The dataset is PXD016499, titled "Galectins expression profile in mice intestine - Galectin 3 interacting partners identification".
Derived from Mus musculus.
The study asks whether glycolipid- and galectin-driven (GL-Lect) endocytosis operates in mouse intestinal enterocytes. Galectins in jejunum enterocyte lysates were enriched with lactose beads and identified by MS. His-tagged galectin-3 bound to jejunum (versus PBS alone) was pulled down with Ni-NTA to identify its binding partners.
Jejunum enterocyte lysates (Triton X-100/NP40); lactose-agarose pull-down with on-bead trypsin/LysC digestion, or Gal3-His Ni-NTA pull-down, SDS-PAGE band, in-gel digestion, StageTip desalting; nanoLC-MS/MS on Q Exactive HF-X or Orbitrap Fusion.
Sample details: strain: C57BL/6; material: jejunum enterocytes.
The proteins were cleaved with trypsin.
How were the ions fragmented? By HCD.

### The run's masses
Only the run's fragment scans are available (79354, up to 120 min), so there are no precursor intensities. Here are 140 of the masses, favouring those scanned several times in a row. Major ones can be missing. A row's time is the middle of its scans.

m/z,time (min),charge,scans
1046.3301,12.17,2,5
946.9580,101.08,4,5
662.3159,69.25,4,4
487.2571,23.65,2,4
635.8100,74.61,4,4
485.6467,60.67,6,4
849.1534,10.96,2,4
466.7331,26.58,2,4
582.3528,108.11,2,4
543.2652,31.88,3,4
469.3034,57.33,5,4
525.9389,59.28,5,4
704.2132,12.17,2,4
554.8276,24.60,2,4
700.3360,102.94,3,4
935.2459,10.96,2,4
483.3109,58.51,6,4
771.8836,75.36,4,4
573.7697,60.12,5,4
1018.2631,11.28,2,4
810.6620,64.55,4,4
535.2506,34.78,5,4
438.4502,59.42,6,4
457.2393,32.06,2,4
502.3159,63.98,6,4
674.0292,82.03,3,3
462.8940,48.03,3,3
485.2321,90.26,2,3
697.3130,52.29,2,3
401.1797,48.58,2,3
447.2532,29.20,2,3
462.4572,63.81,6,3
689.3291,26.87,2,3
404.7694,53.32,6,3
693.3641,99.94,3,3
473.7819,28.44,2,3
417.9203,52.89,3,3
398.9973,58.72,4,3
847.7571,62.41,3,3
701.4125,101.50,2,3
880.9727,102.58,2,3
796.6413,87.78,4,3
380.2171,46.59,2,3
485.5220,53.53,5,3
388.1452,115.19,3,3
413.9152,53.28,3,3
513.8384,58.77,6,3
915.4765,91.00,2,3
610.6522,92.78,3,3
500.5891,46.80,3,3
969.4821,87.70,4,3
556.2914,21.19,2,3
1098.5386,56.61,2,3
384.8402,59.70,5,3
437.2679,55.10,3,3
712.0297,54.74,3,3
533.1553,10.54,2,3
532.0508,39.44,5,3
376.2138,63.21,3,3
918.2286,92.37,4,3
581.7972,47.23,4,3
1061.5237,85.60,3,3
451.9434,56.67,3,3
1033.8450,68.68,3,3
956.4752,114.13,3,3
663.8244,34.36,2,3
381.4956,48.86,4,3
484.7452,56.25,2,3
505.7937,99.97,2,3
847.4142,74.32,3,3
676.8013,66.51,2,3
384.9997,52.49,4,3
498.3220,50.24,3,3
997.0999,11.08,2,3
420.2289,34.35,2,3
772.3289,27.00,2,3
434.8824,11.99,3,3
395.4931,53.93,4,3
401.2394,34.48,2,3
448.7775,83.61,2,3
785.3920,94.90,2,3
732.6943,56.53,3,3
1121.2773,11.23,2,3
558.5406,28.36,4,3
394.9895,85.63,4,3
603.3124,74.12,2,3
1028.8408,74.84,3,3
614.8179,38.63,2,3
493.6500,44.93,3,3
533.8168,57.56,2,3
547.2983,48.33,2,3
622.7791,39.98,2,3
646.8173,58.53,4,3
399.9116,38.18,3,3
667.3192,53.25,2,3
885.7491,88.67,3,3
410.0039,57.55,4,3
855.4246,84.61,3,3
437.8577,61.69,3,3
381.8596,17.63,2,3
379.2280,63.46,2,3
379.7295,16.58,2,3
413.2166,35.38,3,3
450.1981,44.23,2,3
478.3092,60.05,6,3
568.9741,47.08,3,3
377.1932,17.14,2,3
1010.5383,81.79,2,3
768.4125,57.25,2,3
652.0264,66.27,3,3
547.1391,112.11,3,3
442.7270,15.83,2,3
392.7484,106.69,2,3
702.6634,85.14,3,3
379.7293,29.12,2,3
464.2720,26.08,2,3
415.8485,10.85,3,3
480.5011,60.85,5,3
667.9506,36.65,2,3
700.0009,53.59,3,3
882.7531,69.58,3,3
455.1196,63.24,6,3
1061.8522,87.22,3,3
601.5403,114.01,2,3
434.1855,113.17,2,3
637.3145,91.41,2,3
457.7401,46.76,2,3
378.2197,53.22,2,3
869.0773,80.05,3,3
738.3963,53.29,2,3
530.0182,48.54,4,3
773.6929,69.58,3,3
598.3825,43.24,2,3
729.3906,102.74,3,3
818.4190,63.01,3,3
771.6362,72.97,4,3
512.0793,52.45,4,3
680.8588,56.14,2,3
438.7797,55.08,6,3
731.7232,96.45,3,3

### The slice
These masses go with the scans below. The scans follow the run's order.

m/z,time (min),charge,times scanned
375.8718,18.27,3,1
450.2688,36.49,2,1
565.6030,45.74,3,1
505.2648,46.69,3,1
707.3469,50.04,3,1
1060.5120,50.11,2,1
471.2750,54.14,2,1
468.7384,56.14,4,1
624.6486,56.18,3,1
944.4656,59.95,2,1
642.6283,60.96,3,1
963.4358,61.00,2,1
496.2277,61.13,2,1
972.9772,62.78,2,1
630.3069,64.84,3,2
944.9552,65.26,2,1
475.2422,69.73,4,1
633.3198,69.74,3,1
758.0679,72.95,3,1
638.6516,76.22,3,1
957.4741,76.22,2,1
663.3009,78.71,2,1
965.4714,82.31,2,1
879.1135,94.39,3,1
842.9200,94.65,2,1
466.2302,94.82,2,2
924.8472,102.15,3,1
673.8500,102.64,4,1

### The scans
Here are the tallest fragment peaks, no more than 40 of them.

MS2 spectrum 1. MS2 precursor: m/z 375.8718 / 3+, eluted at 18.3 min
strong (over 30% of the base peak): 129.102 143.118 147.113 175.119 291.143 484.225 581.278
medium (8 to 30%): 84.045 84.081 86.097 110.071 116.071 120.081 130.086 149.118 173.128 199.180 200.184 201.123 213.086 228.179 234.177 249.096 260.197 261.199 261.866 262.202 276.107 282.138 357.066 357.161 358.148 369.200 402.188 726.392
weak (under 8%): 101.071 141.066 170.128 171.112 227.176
Putative peptide: AQTVSQINHK (60%)
Explained peaks: 84.045 Imm-Q-NH3; 84.081 Imm-K-NH3; 86.097 Imm-L/I; 101.071 Imm-Q; 110.071 Imm-H; 129.102 y1-H2O; 130.086 y1-NH3; 147.113 y1; 726.392 y6

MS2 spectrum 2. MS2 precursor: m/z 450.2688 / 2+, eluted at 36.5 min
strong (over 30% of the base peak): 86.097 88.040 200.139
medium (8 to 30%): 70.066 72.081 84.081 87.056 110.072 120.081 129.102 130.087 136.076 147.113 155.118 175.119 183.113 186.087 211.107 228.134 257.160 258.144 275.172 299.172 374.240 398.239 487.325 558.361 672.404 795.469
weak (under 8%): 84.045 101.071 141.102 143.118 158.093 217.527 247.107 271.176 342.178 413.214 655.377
Putative peptide: NLNAIVQK (99%)
Explained peaks: 72.081 Imm-V; 84.045 Imm-Q-NH3; 84.081 Imm-K-NH3; 86.097 Imm-L/I; 87.056 a1; 101.071 Imm-Q; 129.102 y1-H2O; 130.087 y1-NH3; 147.113 y1; 158.093 int. NA-CO; 186.087 int. NA; 200.139 a2; 211.107 b2-NH3; 228.134 b2; 257.160 y2-H2O; 258.144 y2-NH3; 275.172 y2; 299.172 int. LNA; 342.178 b3; 374.240 y3; 398.239 int. NAIV; 413.214 b4; 487.325 y4; 558.361 y5; 655.377 y6-NH3; 672.404 y6

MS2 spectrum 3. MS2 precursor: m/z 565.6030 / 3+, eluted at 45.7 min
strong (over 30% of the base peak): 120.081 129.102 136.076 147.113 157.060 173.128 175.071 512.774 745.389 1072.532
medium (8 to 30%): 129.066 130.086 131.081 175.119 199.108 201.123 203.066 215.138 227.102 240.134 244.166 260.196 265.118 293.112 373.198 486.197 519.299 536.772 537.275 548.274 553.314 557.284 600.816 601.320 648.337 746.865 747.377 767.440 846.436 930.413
Putative peptide: SDYEKPETPEC(cam)VLK (99%)
Explained peaks: 129.102 y1-H2O; 130.086 y1-NH3; 136.076 Imm-Y; 147.113 y1; 175.071 a2; 199.108 int. TP; 203.066 b2; 227.102 int. PE; 260.196 y2; 265.118 int. YE-CO; 293.112 int. YE; 373.198 y6^2; 486.197 int. PEC(cam)V; 519.299 y4; 536.772 y9^2; 600.816 y10^2; 601.320 y10^2 iso1; 648.337 y5; 745.389 y6; 746.865 y12^2; 846.436 y7; 1072.532 y9

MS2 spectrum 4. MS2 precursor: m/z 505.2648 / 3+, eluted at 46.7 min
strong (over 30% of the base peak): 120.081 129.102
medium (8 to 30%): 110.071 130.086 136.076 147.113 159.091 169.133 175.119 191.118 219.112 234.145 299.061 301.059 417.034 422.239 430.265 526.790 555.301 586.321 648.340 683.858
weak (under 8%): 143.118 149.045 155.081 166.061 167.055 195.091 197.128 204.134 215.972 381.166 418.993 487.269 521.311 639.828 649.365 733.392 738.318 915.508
Putative peptide: FAWGHDELKPVSK (99%)
Explained peaks: 110.071 Imm-H; 120.081 Imm-F; 129.102 y1-H2O; 130.086 y1-NH3; 147.113 y1; 159.091 Imm-W; 169.133 int. PV-CO; 191.118 a2; 197.128 int. PV; 219.112 b2; 234.145 y2; 381.166 int. WGH; 430.265 y4; 526.790 y9^2; 555.301 y10^2; 639.828 y11-NH3^2; 648.340 y11^2; 683.858 y12^2; 915.508 y8

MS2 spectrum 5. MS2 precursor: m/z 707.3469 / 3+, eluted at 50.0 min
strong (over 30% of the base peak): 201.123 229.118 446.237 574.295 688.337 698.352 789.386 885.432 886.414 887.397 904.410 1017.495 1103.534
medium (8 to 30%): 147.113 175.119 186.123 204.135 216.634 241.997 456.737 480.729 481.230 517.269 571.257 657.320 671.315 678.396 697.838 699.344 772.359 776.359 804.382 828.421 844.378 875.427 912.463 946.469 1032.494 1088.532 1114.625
Putative peptide: VEVGKDQEFAIDTNGAGGQGK (99%)
Explained peaks: 147.113 y1; 186.123 y2-H2O; 201.123 a2; 204.135 y2; 229.118 b2; 446.237 y5; 517.269 y6; 574.295 y7; 657.320 b12-H2O^2; 671.315 y8-NH3; 688.337 y8; 772.359 y9-NH3; 789.386 y9; 885.432 b8; 904.410 y10; 946.469 y19^2; 1017.495 y11; 1032.494 b9; 1088.532 y12; 1103.534 b10

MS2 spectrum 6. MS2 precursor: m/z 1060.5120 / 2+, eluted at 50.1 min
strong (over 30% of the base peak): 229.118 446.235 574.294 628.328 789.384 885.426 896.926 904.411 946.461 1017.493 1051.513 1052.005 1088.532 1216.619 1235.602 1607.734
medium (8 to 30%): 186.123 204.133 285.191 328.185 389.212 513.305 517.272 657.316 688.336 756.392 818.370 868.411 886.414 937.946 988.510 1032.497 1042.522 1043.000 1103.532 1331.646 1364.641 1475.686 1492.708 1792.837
Same neutral mass as scan 5, at another charge and at about the same time. Shared peaks include that scan's y6, y7, y8, y9, y10, y11, y12 and y19^2.
Putative peptide: VEVGKDQEFAIDTNGAGGQGK (99%)
Explained peaks: 186.123 y2-H2O; 204.133 y2; 229.118 b2; 285.191 int. VGK; 328.185 b3; 389.212 y4; 446.235 y5; 513.305 b5; 517.272 y6; 574.294 y7; 628.328 b6; 657.316 b12-H2O^2; 688.336 y8; 756.392 b7; 789.384 y9; 868.411 y17^2; 885.426 b8; 896.926 y18^2; 904.411 y10; 937.946 y19-NH3^2; 946.461 y19^2; 1017.493 y11; 1032.497 b9; 1051.513 precursor-H2O^2; 1052.005 precursor-NH3^2; 1088.532 y12; 1103.532 b10; 1216.619 b11; 1235.602 y13; 1331.646 b12; 1364.641 y14; 1475.686 y15-NH3; 1492.708 y15; 1607.734 y16; 1792.837 y18

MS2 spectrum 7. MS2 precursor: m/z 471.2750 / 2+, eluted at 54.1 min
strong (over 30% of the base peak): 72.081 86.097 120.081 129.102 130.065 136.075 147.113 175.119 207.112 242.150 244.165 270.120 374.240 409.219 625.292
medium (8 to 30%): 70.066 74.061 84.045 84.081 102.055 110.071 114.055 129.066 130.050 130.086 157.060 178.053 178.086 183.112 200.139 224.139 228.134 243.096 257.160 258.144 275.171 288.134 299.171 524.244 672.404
Compared with scan 2, the neutral mass is about 42.01 Da heavier. Recurring here: scan 2's y1, y2, y3 and y6.
Putative peptide: (ac)-NLNAIVQK (90%)
Explained peaks: 72.081 Imm-V; 84.045 Imm-Q-NH3; 84.081 Imm-K-NH3; 86.097 Imm-L/I; 129.066 a1; 129.102 y1-H2O; 130.086 y1-NH3; 147.113 y1; 157.060 b1; 242.150 a2; 244.165 y4^2; 257.160 y2-H2O; 258.144 y2-NH3; 275.171 y2; 299.171 int. LNA; 374.240 y3; 672.404 y6

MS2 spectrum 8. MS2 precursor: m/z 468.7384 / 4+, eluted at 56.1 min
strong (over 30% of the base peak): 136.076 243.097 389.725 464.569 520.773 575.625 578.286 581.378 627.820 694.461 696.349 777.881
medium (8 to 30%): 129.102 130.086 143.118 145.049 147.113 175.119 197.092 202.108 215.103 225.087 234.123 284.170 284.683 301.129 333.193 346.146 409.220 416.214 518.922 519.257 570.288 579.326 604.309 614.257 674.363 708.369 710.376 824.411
Putative peptide: FGLYHVDFDHVNRPR (99%)
Explained peaks: 136.076 Imm-Y; 175.119 y1; 215.103 int. VD; 301.129 int. YH; 389.725 y6^2; 464.569 y11^3; 518.922 y12^3; 519.257 y12^3 iso1; 520.773 y8^2; 575.625 y14^3; 578.286 y9^2; 627.820 y10^2; 696.349 y11^2; 777.881 y12^2

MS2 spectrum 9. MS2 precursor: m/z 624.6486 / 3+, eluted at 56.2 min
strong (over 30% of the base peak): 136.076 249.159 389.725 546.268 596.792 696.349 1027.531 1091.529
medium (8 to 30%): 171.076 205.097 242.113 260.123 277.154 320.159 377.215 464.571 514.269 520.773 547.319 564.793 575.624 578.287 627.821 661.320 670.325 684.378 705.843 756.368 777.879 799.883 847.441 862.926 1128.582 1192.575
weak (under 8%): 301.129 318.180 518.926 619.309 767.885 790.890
Same neutral mass as scan 8, in a different charge state and at about the same time. Recurring here: that scan's y6^2, y8^2, y9^2, y10^2, y11^2, y12^2, y12^3 and y14^3.
Putative peptide: FGLYHVDFDHVNRPR (99%)
Explained peaks: 136.076 Imm-Y; 205.097 b2; 318.180 b3; 389.725 y6^2; 518.926 y12^3; 520.773 y8^2; 575.624 y14^3; 578.287 y9^2; 619.309 y10-NH3^2; 627.821 y10^2; 696.349 y11^2; 777.879 y12^2; 862.926 y14^2
Further peaks fit a co-eluting peptide: IYSTAFTPM(ox)YHAVTTR, charge 3, m/z 625.64; its peaks: 277.154 b2; 377.215 y3; 547.319 y5; 684.378 y6; 847.441 y7; 1091.529 y9; 1192.575 y10

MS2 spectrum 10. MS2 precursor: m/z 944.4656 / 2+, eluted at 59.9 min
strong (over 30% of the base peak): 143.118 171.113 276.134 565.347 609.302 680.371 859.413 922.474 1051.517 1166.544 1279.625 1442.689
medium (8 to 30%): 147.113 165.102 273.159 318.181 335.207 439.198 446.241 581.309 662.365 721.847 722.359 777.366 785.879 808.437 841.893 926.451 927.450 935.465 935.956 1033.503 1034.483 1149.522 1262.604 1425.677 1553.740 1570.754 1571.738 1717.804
Putative peptide: AVFQYIDENQDRYVK (99%)
Explained peaks: 143.118 a2; 147.113 y1; 171.113 b2; 276.134 int. FQ; 318.181 b3; 439.198 int. FQY; 446.241 b4; 565.347 y4; 581.309 a5; 609.302 b5; 662.365 y5-H2O; 680.371 y5; 721.847 y11^2; 777.366 y12-NH3^2; 785.879 y12^2; 808.437 y6; 859.413 y13^2; 922.474 y7; 935.465 precursor-H2O^2; 935.956 precursor-NH3^2; 1033.503 y8-H2O; 1034.483 y8-NH3; 1051.517 y8; 1149.522 y9-NH3; 1166.544 y9; 1262.604 y10-NH3; 1279.625 y10; 1425.677 y11-NH3; 1442.689 y11; 1570.754 y12; 1717.804 y13

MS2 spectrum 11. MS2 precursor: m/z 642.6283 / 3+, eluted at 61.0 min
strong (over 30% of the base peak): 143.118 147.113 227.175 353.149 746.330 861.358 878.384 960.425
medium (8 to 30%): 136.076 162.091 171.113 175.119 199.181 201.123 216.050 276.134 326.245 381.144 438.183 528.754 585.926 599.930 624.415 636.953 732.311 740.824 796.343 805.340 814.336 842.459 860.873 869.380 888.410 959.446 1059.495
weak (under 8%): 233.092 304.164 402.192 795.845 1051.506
Putative peptide: AVFQYIDENQDRYVK + a calcium ion in place of two protons (+37.947 Da) (site open) (35%)
Explained peaks: 136.076 Imm-Y; 143.118 a2; 147.113 y1; 171.113 b2; 585.926 y13^3; 636.953 precursor-NH3^3; 732.311 y11-NH3^2; 740.824 y11^2; 795.845 y12-H2O^2; 796.343 y12-NH3^2; 869.380 y13-H2O^2; 878.384 y13^2; 1051.506 y8

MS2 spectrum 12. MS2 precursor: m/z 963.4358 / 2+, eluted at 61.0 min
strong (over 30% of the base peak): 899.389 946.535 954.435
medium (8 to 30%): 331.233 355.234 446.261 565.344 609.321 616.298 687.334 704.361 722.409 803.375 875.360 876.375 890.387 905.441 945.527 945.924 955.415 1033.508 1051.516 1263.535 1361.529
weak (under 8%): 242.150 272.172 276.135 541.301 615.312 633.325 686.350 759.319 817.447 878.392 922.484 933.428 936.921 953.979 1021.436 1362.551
Putative peptide: AVFQYIDENQDRYVK with a calcium ion in place of two protons (+37.947 Da) (unlocalised) (40%)
Explained peaks: 565.344 y4; 759.319 b12^2; 875.360 b7; 878.392 y13^2; 890.387 b14^2; 905.441 y7-NH3; 954.435 precursor-H2O^2; 1033.508 y8-H2O; 1051.516 y8; 1361.529 b11

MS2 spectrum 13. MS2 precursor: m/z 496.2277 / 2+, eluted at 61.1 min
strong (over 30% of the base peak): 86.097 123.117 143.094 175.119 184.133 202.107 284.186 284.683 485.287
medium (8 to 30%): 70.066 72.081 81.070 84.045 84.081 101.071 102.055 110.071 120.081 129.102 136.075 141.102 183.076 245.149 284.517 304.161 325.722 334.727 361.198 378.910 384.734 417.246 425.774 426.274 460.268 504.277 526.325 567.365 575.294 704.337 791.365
Putative peptide: (ac)-SASEDVWR (99%)
Explained peaks: 72.081 Imm-V; 84.045 Imm-E-H2O; 102.055 a1; 175.119 y1; 183.076 b2-H2O; 361.198 y2; 460.268 y3; 575.294 y4; 704.337 y5; 791.365 y6

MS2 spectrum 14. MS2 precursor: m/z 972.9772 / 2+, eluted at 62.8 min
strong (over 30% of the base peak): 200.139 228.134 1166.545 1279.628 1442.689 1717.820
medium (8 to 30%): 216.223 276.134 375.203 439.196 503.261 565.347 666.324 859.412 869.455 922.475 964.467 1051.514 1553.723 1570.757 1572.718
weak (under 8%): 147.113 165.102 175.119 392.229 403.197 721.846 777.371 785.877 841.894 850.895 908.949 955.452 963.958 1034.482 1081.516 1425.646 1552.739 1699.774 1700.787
Against scan 10, the neutral mass is about 57.02 Da heavier. Shared peaks include scan 10's y9, y10, y11, y11^2, y12, y12^2, y13 and y13^2. Shifted by that mass: that scan's b2 to 228.134, b3 to 375.203, b4 to 503.261, b5 to 666.324.
Putative peptide: (cam)-AVFQYIDENQDRYVK (85%)
Explained peaks: 147.113 y1; 200.139 a2; 228.134 b2; 276.134 int. FQ; 375.203 b3; 439.196 int. FQY; 503.261 b4; 565.347 y4; 666.324 b5; 721.846 y11^2; 777.371 y12-NH3^2; 785.877 y12^2; 850.895 y13-NH3^2; 859.412 y13^2; 908.949 y14^2; 922.475 y7; 964.467 precursor-NH3^2; 1034.482 y8-NH3; 1051.514 y8; 1166.545 y9; 1279.628 y10; 1442.689 y11; 1552.739 y12-H2O; 1553.723 y12-NH3; 1570.757 y12; 1699.774 b13; 1700.787 y13-NH3; 1717.820 y13

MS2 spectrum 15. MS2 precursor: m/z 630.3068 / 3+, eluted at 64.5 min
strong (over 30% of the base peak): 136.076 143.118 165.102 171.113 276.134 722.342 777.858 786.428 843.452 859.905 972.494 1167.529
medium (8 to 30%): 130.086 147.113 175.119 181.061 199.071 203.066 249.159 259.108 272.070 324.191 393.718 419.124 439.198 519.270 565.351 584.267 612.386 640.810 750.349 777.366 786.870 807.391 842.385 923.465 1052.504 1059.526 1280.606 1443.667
Against scan 10, the neutral mass is about 0.98 Da heavier. Shared peaks include scan 10's b2, y1 and y4. Moved by the same mass: scan 10's y7 to 923.465, y8 to 1052.504, y9 to 1167.529, y10 to 1280.606, y11 to 1443.667.
Putative peptide: AVFQYIDEN(deam)QDRYVK (85%) or AVFQYIDENQ(deam)DRYVK (10%)
Same sequence; the site is what is uncertain.
Explained peaks for the leading candidate: 130.086 y1-NH3; 136.076 Imm-Y; 143.118 a2; 147.113 y1; 171.113 b2; 276.134 int. FQ; 439.198 int. FQY; 565.351 y4; 584.267 y9^2; 640.810 y10^2; 722.342 y11^2; 777.366 y12-H2O^2; 777.858 y12-NH3^2; 859.905 y13^2; 923.465 y7; 1052.504 y8; 1167.529 y9; 1280.606 y10; 1443.667 y11

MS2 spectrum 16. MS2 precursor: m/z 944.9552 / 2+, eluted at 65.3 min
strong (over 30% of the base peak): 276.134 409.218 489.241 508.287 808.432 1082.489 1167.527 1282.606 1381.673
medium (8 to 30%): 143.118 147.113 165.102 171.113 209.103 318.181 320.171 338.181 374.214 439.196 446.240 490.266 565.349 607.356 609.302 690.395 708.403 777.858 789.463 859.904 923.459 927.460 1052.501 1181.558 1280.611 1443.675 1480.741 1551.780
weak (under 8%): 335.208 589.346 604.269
Same neutral mass as scan 15, in a different charge state. The peaks in common include that scan's y1, y4, y7, y8, y9, y10, y11 and y13^2.
Putative peptide: AVFQYIDEN(deam)QDRYVK (99%)
Explained peaks: 143.118 a2; 147.113 y1; 171.113 b2; 318.181 b3; 439.196 int. FQY; 446.240 b4; 565.349 y4; 609.302 b5; 777.858 y12-NH3^2; 808.432 y6; 859.904 y13^2; 923.459 y7; 1052.501 y8; 1167.527 y9; 1280.611 y10; 1443.675 y11

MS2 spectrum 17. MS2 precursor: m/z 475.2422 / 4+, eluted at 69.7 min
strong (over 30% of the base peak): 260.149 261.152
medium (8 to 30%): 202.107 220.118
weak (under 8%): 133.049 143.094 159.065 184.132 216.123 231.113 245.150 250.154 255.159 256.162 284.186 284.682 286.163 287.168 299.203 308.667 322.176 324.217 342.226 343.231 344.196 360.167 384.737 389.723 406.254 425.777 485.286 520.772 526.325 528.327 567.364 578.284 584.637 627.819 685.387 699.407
Putative peptide: (+26)-FGLYHVDFDHVNRPR (35%)
Explained peaks: 231.113 b2; 260.149 y6^3; 344.196 b3; 389.723 y6^2; 520.772 y8^2; 578.284 y9^2; 627.819 y10^2

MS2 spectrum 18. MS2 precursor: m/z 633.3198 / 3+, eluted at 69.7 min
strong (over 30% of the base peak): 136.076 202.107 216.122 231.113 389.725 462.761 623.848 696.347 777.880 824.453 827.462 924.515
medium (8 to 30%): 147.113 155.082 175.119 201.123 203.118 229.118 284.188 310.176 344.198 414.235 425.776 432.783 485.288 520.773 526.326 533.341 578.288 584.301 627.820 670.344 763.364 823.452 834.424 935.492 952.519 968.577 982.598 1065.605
Relative to scan 8, the neutral mass is about 26.01 Da heavier. Shared peaks include that scan's y1, y6^2, y8^2, y9^2, y10^2, y11^2 and y12^2.
Putative peptide: (+26)-FGLYHVDFDHVNRPR (85%)
Explained peaks: 136.076 Imm-Y; 175.119 y1; 203.118 a2; 231.113 b2; 344.198 b3; 389.725 y6^2; 520.773 y8^2; 578.288 y9^2; 627.820 y10^2; 696.347 y11^2; 777.880 y12^2; 834.424 y13^2

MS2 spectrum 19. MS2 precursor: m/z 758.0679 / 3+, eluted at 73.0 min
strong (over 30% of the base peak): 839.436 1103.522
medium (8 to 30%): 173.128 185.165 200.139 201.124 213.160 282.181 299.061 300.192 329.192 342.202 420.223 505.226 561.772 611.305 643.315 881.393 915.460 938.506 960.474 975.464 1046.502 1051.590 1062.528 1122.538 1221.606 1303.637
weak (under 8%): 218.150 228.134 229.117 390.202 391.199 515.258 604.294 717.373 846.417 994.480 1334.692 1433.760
Putative peptide: RYLGGSSC(cam)IAGVLVPVQGEPGR (90%)
Explained peaks: 185.165 int. VL-CO; 200.139 int. VQ-CO; 213.160 int. VL; 228.134 int. VQ; 329.192 y3; 391.199 int. YLGG; 420.223 y8^2; 515.258 y5; 561.772 b11^2; 611.305 b12^2; 643.315 y6; 839.436 y8; 881.393 b8; 938.506 y9; 994.480 b9; 1051.590 y10; 1122.538 b11; 1221.606 b12; 1334.692 b13; 1433.760 b14

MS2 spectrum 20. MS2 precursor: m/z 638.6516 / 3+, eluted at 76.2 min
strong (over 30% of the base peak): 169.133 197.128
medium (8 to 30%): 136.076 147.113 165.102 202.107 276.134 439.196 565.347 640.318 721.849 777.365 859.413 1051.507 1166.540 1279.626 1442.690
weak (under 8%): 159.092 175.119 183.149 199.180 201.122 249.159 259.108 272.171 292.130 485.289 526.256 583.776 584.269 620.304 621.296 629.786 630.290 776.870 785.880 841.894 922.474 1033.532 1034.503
Relative to scan 10, this peptide measures about 26.02 Da heavier. The peaks in common include that scan's y4, y7, y9, y10, y11, y11^2, y12^2 and y13^2. Moved by the same mass: that scan's b2 to 197.128.
Putative peptide: (+26)-AVFQYIDENQDRYVK (75%)
Explained peaks: 136.076 Imm-Y; 147.113 y1; 169.133 a2; 197.128 b2; 276.134 int. FQ; 292.130 int. QY; 439.196 int. FQY; 565.347 y4; 583.776 y9^2; 640.318 y10^2; 721.849 y11^2; 776.870 y12-H2O^2; 777.365 y12-NH3^2; 785.880 y12^2; 859.413 y13^2; 922.474 y7; 1166.540 y9; 1279.626 y10; 1442.690 y11

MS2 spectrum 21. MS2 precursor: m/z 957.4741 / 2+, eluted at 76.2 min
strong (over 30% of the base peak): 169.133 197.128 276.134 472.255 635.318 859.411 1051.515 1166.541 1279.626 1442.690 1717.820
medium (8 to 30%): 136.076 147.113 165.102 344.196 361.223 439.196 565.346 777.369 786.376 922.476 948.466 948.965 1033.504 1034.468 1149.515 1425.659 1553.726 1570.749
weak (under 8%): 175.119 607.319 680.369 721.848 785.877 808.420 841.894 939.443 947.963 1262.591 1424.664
Relative to scan 10, this peptide measures about 26.02 Da heavier. Recurring here: that scan's y9, y10, y11, y11^2, y12, y12^2, y13 and y13^2. Shifted by that mass: that scan's b2 to 197.128, b3 to 344.196, b4 to 472.255, b5 to 635.318.
Putative peptide: (+26)-AVFQYIDENQDRYVK (90%)
Explained peaks: 136.076 Imm-Y; 147.113 y1; 169.133 a2; 197.128 b2; 276.134 int. FQ; 344.196 b3; 439.196 int. FQY; 472.255 b4; 565.346 y4; 607.319 a5; 635.318 b5; 680.369 y5; 721.848 y11^2; 777.369 y12-NH3^2; 785.877 y12^2; 786.376 y12^2 iso1; 859.411 y13^2; 922.476 y7; 948.466 precursor-H2O^2; 948.965 precursor-NH3^2; 1033.504 y8-H2O; 1051.515 y8; 1149.515 y9-NH3; 1166.541 y9; 1262.591 y10-NH3; 1279.626 y10; 1425.659 y11-NH3; 1442.690 y11; 1553.726 y12-NH3; 1570.749 y12; 1717.820 y13

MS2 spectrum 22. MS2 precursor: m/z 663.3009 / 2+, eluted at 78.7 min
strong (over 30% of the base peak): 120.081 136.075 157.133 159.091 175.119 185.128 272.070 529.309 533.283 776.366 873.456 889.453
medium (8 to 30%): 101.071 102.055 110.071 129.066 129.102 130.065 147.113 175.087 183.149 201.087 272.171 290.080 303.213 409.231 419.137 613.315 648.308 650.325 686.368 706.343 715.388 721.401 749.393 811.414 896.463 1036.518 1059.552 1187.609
Putative peptide: EC(cam)FLQDPFNR (99%)
Explained peaks: 101.071 Imm-Q; 102.055 a1; 120.081 Imm-F; 175.119 y1; 272.070 b2-H2O; 290.080 b2; 419.137 b3-H2O; 533.283 y4; 648.308 y5; 776.366 y6; 889.453 y7; 1036.518 y8

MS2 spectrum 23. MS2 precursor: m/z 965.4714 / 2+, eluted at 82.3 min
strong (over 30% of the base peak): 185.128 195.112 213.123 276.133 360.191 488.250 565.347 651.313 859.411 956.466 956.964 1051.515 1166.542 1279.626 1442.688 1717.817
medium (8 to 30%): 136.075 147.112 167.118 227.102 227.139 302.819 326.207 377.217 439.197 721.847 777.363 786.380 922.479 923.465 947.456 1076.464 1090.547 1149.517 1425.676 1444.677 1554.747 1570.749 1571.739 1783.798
Compared with scan 14, this peptide measures about 15.01 Da lighter. Recurring here: scan 14's y8, y9, y10, y11, y11^2, y12, y13 and y13^2. Shifted by that mass: that scan's b2 to 213.123, b3 to 360.191, b4 to 488.250, b5 to 651.313.
Putative peptide: (ac)-AVFQYIDENQDRYVK (85%)
Explained peaks: 136.075 Imm-Y; 147.112 y1; 185.128 a2; 195.112 b2-H2O; 213.123 b2; 276.133 int. FQ; 360.191 b3; 439.197 int. FQY; 488.250 b4; 565.347 y4; 651.313 b5; 721.847 y11^2; 777.363 y12-NH3^2; 859.411 y13^2; 922.479 y7; 956.466 precursor-H2O^2; 956.964 precursor-NH3^2; 1051.515 y8; 1149.517 y9-NH3; 1166.542 y9; 1279.626 y10; 1442.688 y11; 1570.749 y12; 1717.817 y13

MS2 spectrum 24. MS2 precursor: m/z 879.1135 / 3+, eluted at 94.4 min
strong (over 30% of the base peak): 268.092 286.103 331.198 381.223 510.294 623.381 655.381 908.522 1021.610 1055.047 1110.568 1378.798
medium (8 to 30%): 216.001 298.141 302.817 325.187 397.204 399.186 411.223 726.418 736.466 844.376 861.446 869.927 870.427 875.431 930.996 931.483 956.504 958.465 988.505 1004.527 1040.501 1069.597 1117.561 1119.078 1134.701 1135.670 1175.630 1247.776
Putative peptide: (ac)-DQLQTFSEEHPVLLTEAPLNPSK (80%)
Explained peaks: 268.092 b2-H2O; 286.103 b2; 298.141 int. EAP; 325.187 int. PLN; 331.198 y3; 399.186 b3; 411.223 int. EAPL; 655.381 y6; 726.418 y7; 844.376 b7-H2O; 930.996 y17^2; 956.504 y9; 1004.527 y18^2; 1055.047 y19^2; 1069.597 y10; 1110.568 y20-NH3^2; 1119.078 y20^2; 1175.630 y21^2; 1378.798 y13

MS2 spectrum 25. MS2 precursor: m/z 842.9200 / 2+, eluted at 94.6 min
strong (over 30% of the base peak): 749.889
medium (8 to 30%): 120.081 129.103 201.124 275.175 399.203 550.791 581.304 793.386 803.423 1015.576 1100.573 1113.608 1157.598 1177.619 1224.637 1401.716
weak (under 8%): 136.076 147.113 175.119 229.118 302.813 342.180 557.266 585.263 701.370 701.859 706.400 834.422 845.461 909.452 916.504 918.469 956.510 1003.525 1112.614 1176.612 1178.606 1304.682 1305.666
Putative peptide: DAPPFGPPIPN(deam)GTTFR (98%)
Explained peaks: 120.081 Imm-F; 175.119 y1; 342.180 int. PPF; 399.203 int. PPFG; 550.791 y10^2; 581.304 y5; 585.263 b6; 749.889 y14^2; 793.386 y7; 1003.525 y9; 1100.573 y10; 1157.598 y11; 1401.716 y13

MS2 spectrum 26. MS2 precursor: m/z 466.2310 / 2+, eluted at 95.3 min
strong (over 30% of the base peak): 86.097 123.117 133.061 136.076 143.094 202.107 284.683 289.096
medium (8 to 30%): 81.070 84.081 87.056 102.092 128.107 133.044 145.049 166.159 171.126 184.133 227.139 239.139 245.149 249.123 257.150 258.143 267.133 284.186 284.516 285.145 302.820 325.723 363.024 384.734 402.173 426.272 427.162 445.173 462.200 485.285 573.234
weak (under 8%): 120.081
Putative peptide: (ac)-EIC(cam)QLLN (80%)
Explained peaks: 86.097 Imm-L/I; 87.056 Imm-N; 133.044 Imm-C(cam); 133.061 y1; 257.150 a2; 267.133 b2-H2O; 285.145 b2; 427.162 b3-H2O; 445.173 b3; 573.234 b4

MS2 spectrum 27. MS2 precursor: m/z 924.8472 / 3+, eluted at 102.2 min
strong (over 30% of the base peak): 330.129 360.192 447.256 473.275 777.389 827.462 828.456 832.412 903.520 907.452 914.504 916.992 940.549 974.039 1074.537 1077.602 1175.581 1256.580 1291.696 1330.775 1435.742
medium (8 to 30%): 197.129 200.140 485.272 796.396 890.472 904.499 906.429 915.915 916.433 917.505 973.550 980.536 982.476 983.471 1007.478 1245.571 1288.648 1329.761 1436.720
Putative peptide: RWLPAGDALLQM(ox)ITIHLPSPVTAQK (85%)
Explained peaks: 447.256 y4; 796.396 b7; 827.462 y8; 916.992 b16^2; 940.549 y9; 973.550 b17^2; 980.536 b9; 1077.602 y10

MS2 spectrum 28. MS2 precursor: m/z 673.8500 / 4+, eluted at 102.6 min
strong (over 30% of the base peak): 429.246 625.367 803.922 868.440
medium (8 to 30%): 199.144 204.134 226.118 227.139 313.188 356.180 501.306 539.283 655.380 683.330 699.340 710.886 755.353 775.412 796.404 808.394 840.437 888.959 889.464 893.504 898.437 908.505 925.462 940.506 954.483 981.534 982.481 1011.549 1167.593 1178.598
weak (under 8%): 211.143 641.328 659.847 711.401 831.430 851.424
Putative peptide: (cam)-IDMNLTDLLGELQRDPWPVPQGK (15%) or IDM(cam)NLTDLLGELQRDPWPVPQGK (10%)
Same sequence; the site is what is uncertain.
Explained peaks for the leading candidate: 204.134 y2; 313.188 y6^2; 429.246 y4; 625.367 y6; 710.886 y12^2; 775.412 y13^2; 803.922 y14^2; 908.505 y8

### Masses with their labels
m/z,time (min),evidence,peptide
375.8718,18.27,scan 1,AQTVSQINHK (uncertain)
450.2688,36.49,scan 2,NLNAIVQK
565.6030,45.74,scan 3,SDYEKPETPEC(cam)VLK
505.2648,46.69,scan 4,FAWGHDELKPVSK
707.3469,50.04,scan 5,VEVGKDQEFAIDTNGAGGQGK
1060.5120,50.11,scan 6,VEVGKDQEFAIDTNGAGGQGK
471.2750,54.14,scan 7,(ac)-NLNAIVQK
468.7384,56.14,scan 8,FGLYHVDFDHVNRPR
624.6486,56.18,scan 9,FGLYHVDFDHVNRPR
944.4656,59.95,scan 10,AVFQYIDENQDRYVK
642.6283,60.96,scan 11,AVFQYIDENQDRYVK with a calcium ion in place of two protons (+37.947 Da); the site is not settled (only a guess)
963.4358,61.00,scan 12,"AVFQYIDENQDRYVK, carrying a calcium ion in place of two protons (+37.947 Da) at an undetermined site (only a guess)"
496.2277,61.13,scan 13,(ac)-SASEDVWR
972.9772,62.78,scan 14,(cam)-AVFQYIDENQDRYVK
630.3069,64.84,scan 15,AVFQYIDEN(deam)QDRYVK (site uncertain)
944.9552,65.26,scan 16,AVFQYIDEN(deam)QDRYVK
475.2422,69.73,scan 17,(+26)-FGLYHVDFDHVNRPR (only a guess)
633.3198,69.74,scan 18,(+26)-FGLYHVDFDHVNRPR
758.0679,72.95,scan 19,RYLGGSSC(cam)IAGVLVPVQGEPGR
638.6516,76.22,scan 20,(+26)-AVFQYIDENQDRYVK (uncertain)
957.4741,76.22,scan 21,(+26)-AVFQYIDENQDRYVK
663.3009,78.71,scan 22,EC(cam)FLQDPFNR
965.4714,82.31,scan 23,(ac)-AVFQYIDENQDRYVK
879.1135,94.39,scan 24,(ac)-DQLQTFSEEHPVLLTEAPLNPSK (uncertain)
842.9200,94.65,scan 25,DAPPFGPPIPN(deam)GTTFR
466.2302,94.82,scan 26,(ac)-EIC(cam)QLLN (uncertain)
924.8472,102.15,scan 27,RWLPAGDALLQM(ox)ITIHLPSPVTAQK
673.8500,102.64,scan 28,(cam)-IDMNLTDLLGELQRDPWPVPQGK (only a guess)